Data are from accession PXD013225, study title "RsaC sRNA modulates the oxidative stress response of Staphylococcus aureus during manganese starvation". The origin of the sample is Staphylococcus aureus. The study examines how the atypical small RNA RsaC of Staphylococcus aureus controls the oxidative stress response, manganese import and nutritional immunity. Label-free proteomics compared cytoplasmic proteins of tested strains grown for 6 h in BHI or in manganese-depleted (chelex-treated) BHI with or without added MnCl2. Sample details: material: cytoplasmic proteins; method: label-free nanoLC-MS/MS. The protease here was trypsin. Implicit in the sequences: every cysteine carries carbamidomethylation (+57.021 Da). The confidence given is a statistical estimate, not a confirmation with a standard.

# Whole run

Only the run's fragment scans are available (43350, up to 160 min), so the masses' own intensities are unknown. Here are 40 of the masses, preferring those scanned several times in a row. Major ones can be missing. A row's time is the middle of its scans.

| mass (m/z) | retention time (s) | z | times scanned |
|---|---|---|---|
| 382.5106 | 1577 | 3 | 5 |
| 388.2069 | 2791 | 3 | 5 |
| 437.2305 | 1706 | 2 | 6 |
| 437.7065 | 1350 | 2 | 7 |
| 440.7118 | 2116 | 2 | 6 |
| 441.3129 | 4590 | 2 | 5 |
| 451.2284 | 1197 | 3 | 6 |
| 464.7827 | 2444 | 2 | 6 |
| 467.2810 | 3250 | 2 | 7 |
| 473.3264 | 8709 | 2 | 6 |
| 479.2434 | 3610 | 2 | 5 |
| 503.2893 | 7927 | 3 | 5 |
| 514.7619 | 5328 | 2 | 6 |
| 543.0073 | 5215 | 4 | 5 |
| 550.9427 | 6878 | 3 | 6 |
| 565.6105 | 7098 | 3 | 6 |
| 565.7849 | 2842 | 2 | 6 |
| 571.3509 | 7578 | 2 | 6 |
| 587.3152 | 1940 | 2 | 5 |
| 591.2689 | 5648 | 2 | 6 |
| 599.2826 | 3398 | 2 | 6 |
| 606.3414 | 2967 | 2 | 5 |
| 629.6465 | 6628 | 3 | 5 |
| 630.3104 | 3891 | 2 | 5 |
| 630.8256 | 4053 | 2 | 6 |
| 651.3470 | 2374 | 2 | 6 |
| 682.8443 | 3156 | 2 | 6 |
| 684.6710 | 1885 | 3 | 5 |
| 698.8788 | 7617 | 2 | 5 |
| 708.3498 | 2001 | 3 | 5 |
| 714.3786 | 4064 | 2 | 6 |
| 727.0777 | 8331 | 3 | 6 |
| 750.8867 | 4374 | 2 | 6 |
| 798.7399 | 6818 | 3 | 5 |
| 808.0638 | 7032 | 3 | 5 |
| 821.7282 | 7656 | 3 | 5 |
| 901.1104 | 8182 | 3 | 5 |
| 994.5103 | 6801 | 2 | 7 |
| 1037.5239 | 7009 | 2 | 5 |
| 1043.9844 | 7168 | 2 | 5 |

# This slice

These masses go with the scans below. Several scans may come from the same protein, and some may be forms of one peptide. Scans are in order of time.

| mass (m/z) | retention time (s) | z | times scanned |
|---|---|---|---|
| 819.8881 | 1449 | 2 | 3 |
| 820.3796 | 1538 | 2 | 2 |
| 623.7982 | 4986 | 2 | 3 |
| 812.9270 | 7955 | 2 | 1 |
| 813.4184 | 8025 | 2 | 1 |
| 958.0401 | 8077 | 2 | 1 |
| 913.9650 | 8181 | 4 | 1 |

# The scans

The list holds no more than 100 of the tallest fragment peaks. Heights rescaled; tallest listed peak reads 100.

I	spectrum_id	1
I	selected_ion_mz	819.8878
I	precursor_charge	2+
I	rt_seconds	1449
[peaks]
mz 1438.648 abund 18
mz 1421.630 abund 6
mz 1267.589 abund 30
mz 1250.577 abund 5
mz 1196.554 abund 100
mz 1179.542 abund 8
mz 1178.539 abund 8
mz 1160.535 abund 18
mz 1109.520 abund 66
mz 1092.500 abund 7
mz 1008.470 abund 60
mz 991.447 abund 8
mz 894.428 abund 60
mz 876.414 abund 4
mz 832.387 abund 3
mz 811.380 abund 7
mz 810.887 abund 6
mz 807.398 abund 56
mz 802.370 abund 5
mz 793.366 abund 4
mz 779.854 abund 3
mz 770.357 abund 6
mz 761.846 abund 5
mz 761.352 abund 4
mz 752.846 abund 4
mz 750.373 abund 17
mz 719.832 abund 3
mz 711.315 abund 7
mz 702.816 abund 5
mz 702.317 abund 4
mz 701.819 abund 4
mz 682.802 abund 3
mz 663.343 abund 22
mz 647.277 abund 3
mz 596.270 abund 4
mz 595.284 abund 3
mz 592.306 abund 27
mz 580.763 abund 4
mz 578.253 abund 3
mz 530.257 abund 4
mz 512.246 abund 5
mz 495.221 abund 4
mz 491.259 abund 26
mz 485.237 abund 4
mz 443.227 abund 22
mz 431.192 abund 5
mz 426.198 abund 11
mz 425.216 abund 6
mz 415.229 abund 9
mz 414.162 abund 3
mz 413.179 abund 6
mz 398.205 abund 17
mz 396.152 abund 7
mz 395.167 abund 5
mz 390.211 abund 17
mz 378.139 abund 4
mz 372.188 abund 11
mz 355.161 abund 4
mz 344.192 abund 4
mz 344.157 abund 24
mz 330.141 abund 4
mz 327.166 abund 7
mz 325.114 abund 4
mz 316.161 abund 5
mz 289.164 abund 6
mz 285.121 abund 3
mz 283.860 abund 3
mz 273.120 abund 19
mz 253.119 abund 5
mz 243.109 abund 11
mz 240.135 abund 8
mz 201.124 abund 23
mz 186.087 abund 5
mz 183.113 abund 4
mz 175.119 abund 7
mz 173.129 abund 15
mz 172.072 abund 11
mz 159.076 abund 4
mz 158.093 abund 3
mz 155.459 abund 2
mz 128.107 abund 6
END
Assigned peaks: 158.093 y1-17 | 159.076 TG internal | 172.072 GN internal | 173.129 a2 | 175.119 y1 | 183.113 b2-18 | 186.087 NA internal | 201.124 b2 | 240.135 b3-18 | 243.109 GNA internal | 273.120 TGN internal | 289.164 y2 | 330.141 GNAS internal | 344.157 TGNA internal | 344.192 a4 | 355.161 b4-17 | 372.188 b4 | 390.211 y3 | 415.229 a5 | 425.216 b5-18 | 426.198 b5-17 | 443.227 b5 | 491.259 y4 | 512.246 b6-18 | 530.257 b6 | 592.306 y5 | 663.343 y6 | 682.802 y14-17^2 | 711.315 y15-17^2 | 719.832 y15^2 | 750.373 y7 | 761.352 y16-18^2 | 761.846 y16-17^2 | 770.357 y16^2 | 807.398 y8 | 810.887 precursor-18^2 | 811.380 precursor-17^2 | 832.387 b9 | 876.414 y9-18 | 894.428 y9 | 991.447 y10-17 | 1008.470 y10 | 1092.500 y11-17 | 1109.520 y11 | 1178.539 y12-18 | 1179.542 y12-18 M+1 | 1196.554 y12 | 1267.589 y13 | 1421.630 y15-17 | 1438.648 y15
Peptide call: VTGNASTNSGSATTTNR
How sure: secure, 99%
From: N-acetylmuramoyl-L-alanine amidase sle1 (sle1, P0C1U7)

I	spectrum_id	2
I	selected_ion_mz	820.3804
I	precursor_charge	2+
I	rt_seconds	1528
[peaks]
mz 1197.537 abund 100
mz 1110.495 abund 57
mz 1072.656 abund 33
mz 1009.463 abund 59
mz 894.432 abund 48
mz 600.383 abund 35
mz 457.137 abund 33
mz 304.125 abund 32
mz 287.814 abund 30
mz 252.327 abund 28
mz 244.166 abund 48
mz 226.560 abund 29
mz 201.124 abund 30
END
Compared with scan 1, this peptide measures about 0.99 Da heavier. Recurring here: that scan's b2 and y9. Shifted by that mass: that scan's y10 to 1009.463, y11 to 1110.495, y12 to 1197.537.
Assigned peaks: 201.124 b2 | 894.432 y9 | 1009.463 y10 | 1110.495 y11 | 1197.537 y12
Peptide call: VTGNASTN(+0.98)SGSATTTNR
How sure: probable, 90%
From: N-acetylmuramoyl-L-alanine amidase sle1 (sle1, P0C1U7)

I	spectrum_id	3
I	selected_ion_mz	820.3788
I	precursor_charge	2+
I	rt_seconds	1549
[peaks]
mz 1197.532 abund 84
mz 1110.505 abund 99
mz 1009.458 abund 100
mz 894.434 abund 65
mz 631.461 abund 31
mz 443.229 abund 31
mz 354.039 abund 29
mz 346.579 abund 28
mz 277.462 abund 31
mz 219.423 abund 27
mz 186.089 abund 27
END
The same precursor as scan 2 and at about the same time. The peaks in common include that scan's y9, y10, y11 and y12.
Assigned peaks: 186.089 NA internal | 443.229 b5 | 894.434 y9 | 1009.458 y10 | 1110.505 y11 | 1197.532 y12
Peptide call: VTGNASTN(+0.98)SGSATTTNR
How sure: probable, 90%
From: N-acetylmuramoyl-L-alanine amidase sle1 (sle1, P0C1U7)

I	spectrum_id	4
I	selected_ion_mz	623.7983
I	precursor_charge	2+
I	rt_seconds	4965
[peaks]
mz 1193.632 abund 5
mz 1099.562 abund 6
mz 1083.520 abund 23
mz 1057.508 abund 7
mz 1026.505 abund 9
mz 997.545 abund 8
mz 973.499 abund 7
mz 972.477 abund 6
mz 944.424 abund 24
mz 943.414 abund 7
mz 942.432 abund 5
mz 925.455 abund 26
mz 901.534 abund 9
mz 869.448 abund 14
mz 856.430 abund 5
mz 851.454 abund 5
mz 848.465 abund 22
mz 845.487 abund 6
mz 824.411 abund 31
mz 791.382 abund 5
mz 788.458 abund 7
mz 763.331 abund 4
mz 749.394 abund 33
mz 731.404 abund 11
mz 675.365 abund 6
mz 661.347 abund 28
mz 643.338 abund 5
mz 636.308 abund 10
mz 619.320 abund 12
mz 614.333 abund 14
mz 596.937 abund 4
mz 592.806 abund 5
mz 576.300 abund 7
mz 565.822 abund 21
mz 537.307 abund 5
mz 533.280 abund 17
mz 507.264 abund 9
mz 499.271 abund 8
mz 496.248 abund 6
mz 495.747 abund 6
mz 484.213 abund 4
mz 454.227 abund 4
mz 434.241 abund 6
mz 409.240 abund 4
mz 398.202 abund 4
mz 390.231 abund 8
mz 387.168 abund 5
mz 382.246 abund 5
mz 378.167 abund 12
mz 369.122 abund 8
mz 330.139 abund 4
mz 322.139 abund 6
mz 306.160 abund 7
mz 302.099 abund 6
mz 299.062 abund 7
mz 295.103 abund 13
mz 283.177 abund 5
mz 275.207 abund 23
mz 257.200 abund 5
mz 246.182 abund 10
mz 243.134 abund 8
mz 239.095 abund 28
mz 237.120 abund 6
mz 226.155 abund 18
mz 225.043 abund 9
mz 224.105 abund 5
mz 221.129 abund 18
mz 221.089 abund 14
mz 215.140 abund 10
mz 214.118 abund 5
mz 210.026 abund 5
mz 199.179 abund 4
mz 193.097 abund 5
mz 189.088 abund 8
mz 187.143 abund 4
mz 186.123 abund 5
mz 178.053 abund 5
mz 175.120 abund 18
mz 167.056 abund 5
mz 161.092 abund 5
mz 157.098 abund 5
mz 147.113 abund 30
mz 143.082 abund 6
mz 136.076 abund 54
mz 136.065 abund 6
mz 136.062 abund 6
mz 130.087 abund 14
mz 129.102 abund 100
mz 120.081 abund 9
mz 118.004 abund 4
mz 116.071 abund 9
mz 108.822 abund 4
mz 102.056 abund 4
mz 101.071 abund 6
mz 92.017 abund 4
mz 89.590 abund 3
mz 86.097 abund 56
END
Assigned peaks: 86.097 Imm-L/I | 101.071 Imm-Q | 136.076 Imm-Y | 175.120 y1 | 193.097 a2 | 221.089 b2 | 306.160 y2 | 322.139 b3 | 454.227 y7-18^2 | 533.280 y4 | 661.347 y5 | 824.411 y6 | 925.455 y7 | 1026.505 y8 | 1083.520 y9
Peptide call: YGTTYQNIMR
How sure: secure, 99%
From: N-acetylmuramoyl-L-alanine amidase sle1 (sle1, P0C1U7)

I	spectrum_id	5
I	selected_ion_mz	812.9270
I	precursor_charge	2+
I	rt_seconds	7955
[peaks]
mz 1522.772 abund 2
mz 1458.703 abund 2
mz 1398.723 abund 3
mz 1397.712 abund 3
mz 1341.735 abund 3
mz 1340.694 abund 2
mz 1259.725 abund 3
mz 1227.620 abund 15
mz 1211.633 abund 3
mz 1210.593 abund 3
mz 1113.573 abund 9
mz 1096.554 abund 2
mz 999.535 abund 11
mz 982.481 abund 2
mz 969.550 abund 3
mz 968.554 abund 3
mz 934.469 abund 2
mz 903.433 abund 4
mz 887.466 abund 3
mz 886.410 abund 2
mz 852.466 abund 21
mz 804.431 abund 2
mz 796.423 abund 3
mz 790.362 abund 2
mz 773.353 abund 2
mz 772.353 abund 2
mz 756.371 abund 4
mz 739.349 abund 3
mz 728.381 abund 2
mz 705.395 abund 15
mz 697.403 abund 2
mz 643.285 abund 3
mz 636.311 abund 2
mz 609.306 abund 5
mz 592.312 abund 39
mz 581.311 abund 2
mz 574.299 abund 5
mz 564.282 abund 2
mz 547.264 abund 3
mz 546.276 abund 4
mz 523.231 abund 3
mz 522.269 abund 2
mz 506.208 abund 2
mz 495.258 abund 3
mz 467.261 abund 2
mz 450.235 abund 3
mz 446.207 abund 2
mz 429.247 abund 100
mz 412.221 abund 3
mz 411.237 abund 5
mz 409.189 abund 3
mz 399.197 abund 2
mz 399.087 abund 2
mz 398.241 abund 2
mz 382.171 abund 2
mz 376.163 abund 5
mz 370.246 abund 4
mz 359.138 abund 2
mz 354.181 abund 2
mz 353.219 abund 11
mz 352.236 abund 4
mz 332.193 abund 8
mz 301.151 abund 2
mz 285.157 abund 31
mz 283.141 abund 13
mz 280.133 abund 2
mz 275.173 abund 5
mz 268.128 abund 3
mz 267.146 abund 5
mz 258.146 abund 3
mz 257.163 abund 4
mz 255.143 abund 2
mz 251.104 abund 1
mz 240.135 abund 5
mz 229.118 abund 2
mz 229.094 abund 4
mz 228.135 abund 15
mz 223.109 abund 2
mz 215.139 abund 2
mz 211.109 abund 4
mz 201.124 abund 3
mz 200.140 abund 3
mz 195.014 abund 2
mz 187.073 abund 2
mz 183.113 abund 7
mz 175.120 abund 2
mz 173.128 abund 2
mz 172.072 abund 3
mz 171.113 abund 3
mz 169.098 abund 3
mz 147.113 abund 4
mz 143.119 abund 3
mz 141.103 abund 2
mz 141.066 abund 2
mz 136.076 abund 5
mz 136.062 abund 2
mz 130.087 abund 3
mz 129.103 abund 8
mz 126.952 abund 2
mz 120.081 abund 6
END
Assigned peaks: 120.081 Imm-F | 129.103 y1-18 | 130.087 y1-17 | 136.076 Imm-Y | 143.119 GL-28 internal | 147.113 y1 | 171.113 GL internal | 172.072 NG internal | 200.140 a2 | 211.109 b2-17 | 228.135 b2 | 229.094 NN internal | 257.163 a3 | 258.146 y2-17 | 267.146 b3-18 | 268.128 b3-17 | 275.173 y2 | 283.141 PGQ internal | 285.157 b3 | 332.193 y3 | 370.246 a4 | 376.163 NNF internal | 398.241 b4 | 399.197 NGLN internal | 409.189 NFF internal | 411.237 y4-18 | 412.221 y4-17 | 429.247 y4 | 446.207 YPGQ internal | 495.258 b5-17 | 522.269 NFFI internal | 523.231 NNFF internal | 592.312 y5 | 609.306 b6-17 | 705.395 y6 | 852.466 y7 | 903.433 b8-17 | 999.535 y8 | 1096.554 y9-17 | 1113.573 y9 | 1210.593 y10-17 | 1227.620 y10 | 1340.694 y11 | 1397.712 y12 | 1398.723 y12 M+1
Peptide call: LNGLNNFFIYPGQK
How sure: secure, 99%
From: N-acetylmuramoyl-L-alanine amidase sle1 (sle1, P0C1U7)

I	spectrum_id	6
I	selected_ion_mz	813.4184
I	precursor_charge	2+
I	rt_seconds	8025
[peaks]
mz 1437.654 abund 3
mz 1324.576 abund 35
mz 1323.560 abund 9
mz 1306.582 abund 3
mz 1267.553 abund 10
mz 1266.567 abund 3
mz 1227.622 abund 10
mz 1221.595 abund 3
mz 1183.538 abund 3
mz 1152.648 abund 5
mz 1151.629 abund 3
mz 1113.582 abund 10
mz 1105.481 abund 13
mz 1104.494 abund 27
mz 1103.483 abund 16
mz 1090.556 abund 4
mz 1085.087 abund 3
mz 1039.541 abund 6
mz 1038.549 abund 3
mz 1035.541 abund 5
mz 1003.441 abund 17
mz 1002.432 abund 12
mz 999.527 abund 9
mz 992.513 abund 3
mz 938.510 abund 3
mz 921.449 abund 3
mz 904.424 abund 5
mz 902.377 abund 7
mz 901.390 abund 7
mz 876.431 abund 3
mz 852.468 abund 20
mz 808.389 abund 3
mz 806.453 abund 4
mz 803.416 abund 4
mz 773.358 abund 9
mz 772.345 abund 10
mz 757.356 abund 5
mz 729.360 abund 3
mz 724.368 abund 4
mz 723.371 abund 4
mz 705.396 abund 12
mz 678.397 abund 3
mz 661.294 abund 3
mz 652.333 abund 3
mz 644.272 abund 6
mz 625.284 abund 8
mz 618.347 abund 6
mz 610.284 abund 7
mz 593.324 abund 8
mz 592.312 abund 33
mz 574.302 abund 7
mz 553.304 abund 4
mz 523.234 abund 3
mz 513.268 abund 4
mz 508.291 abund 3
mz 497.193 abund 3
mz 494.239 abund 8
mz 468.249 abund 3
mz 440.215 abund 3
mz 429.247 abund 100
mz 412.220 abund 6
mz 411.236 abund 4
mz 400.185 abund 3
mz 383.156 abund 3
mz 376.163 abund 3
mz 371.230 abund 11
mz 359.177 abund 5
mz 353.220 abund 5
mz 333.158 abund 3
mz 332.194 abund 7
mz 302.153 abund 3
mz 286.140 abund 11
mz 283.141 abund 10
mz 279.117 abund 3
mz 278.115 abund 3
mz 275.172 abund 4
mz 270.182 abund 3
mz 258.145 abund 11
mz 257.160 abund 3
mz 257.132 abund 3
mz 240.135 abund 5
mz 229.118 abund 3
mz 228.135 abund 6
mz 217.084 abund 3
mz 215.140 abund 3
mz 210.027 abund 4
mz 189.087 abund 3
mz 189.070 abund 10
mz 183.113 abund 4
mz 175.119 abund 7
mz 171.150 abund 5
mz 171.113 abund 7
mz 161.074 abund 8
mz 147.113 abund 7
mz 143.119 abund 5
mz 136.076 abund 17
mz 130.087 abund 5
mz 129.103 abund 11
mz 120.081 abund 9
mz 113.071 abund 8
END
Against scan 5, this peptide measures about 0.98 Da heavier. The peaks in common include scan 5's y3, y4, y5, y6, y7, y8, y9 and y10. Shifted by that mass: scan 5's b2 to 229.118, b3 to 286.140.
Assigned peaks: 120.081 Imm-F | 129.103 y1-18 | 130.087 y1-17 | 136.076 Imm-Y | 147.113 y1 | 229.118 b2 | 257.160 y2-18 | 258.145 a3 | 275.172 y2 | 283.141 PGQ internal | 286.140 b3 | 332.194 y3 | 376.163 NNF internal | 400.185 N(+0.98)GLN internal | 411.236 y4-18 | 412.220 y4-17 | 429.247 y4 | 513.268 b5 | 523.234 NNFF internal | 592.312 y5 | 610.284 b6-17 | 705.396 y6 | 757.356 b7-17 | 852.468 y7 | 904.424 b8-17 | 921.449 b8 | 999.527 y8 | 1113.582 y9 | 1227.622 y10
Peptide call: LN(+0.98)GLNNFFIYPGQK
How sure: secure, 98%
From: N-acetylmuramoyl-L-alanine amidase sle1 (sle1, P0C1U7)

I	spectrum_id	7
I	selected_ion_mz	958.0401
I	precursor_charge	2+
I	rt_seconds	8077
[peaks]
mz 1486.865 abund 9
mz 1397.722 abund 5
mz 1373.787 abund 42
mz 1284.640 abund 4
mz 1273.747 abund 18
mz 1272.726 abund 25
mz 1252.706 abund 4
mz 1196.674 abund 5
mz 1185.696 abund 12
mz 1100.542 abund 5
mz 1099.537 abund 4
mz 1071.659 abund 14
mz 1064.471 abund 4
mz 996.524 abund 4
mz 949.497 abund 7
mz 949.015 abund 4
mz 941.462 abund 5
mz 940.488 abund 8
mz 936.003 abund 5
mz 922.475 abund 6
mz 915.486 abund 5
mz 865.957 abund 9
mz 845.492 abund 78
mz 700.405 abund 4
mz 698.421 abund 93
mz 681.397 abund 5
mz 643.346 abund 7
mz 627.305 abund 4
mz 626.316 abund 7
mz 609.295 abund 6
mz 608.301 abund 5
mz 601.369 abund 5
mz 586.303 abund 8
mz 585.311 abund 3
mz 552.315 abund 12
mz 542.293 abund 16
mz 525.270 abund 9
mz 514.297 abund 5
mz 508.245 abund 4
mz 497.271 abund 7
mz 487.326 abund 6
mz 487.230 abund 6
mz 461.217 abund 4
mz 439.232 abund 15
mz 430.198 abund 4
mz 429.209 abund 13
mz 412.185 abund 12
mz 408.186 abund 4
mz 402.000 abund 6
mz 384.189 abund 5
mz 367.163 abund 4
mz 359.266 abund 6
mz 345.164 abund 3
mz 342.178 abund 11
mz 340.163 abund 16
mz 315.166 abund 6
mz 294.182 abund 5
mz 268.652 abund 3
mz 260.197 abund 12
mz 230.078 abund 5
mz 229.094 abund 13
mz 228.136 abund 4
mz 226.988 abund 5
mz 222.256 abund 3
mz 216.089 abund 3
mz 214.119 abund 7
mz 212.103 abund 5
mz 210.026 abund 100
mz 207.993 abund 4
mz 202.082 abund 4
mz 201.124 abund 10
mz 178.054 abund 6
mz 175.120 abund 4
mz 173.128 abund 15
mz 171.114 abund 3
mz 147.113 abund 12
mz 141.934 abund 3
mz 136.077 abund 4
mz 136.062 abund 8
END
Assigned peaks: 147.113 y1 | 173.128 a2 | 201.124 b2 | 202.082 SN internal | 212.103 PN internal | 228.136 LN internal | 229.094 NN internal | 260.197 y2 | 315.166 b3 | 340.163 PNQ internal | 342.178 LNN internal | 359.266 y3 | 412.185 b4-17 | 429.209 b4 | 439.232 PNQV internal | 487.230 FPNQ internal | 487.326 y4 | 514.297 a5 | 525.270 b5-17 | 542.293 b5 | 552.315 PNQVL internal | 601.369 y5 | 626.316 b6-17 | 643.346 b6 | 681.397 y6-17 | 698.421 y6 | 845.492 y7 | 1071.659 y9 | 1185.696 y10 | 1272.726 y11 | 1373.787 y12 | 1486.865 y13
Peptide call: SLNNLTSNLIFPNQVLK
How sure: secure, 99%
From: N-acetylmuramoyl-L-alanine amidase sle1 (sle1, P0C1U7)

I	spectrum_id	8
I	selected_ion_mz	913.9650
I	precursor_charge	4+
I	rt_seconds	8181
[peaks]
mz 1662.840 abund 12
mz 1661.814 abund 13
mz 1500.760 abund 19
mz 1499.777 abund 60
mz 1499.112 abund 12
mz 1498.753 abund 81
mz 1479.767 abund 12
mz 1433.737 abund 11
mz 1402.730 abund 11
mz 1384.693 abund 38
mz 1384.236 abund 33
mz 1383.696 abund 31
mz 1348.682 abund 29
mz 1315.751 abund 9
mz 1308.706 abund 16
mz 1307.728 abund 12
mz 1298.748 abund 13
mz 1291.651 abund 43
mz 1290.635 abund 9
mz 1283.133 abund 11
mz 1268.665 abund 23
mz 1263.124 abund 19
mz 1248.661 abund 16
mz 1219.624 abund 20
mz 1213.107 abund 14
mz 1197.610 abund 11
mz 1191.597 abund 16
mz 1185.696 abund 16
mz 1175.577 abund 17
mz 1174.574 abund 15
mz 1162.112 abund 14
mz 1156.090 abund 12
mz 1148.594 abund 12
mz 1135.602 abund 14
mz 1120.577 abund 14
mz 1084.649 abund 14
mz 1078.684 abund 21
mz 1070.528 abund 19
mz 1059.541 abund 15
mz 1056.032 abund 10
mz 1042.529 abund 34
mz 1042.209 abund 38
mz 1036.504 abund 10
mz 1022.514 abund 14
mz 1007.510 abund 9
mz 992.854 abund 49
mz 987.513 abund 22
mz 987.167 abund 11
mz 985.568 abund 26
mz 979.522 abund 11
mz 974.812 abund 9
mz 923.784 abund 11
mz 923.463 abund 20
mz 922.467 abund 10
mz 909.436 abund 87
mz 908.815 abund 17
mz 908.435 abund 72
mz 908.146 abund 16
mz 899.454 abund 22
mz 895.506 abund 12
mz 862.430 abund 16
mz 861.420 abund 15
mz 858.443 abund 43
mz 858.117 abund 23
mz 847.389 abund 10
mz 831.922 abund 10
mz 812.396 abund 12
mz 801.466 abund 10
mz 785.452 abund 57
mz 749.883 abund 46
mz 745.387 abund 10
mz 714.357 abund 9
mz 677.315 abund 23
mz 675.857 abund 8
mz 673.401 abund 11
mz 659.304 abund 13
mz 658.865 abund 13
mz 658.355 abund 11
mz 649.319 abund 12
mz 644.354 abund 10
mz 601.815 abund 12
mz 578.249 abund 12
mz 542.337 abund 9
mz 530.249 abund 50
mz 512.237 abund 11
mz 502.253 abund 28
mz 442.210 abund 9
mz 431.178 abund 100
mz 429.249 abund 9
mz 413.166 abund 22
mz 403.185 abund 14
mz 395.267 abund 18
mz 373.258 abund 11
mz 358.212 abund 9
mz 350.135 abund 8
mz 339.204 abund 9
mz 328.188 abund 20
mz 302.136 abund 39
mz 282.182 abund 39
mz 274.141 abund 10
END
Assigned peaks: 274.141 a3 | 282.182 PIA internal | 302.136 b3 | 328.188 VEV internal | 358.212 FPI internal | 373.258 y3 | 395.267 PIAL internal | 403.185 a4 | 413.166 b4-18 | 429.249 FPIA internal | 431.178 b4 | 502.253 a5 | 512.237 b5-18 | 530.249 b5 | 649.319 a6 | 659.304 b6-18 | 673.401 y6 | 677.315 b6 | 749.883 y13^2 | 801.466 y7 | 861.420 y24^3 | 987.513 b20-18^2 | 992.854 y28^3 | 1042.529 y9-17 | 1059.541 y9 | 1070.528 y19^2 | 1174.574 y10 | 1175.577 y10 M+1 | 1263.124 y23^2 | 1283.133 y24-17^2 | 1291.651 y24^2 | 1383.696 y26^2 | 1479.767 y28-18^2 | 1498.753 y13 | 1661.814 y14
Peptide call: SDVEVFPIALGTNAVGGHNLYPNLDEEQGKDVVR
How sure: probable, 90%
From: Oxidoreductase (QU38_10025, A0AA40MHX6)

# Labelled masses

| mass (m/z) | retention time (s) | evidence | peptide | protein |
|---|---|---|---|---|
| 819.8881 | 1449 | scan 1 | VTGNASTNSGSATTTNR | sle1 |
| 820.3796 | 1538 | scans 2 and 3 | VTGNASTN(+0.98)SGSATTTNR | sle1 |
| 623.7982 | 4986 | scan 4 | YGTTYQNIMR | sle1 |
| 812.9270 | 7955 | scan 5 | LNGLNNFFIYPGQK | sle1 |
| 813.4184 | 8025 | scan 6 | LN(+0.98)GLNNFFIYPGQK | sle1 |
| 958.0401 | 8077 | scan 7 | SLNNLTSNLIFPNQVLK | sle1 |
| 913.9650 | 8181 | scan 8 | SDVEVFPIALGTNAVGGHNLYPNLDEEQGKDVVR | Oxidoreductase (A0AA40MHX6) |

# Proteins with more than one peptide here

- Scans 1, 2, 3, 4, 5, 6 and 7: 4 peptides of N-acetylmuramoyl-L-alanine amidase sle1 (sle1, P0C1U7). These scans cover residues 53-69, 108-131 and 201-217 of its 334 residues.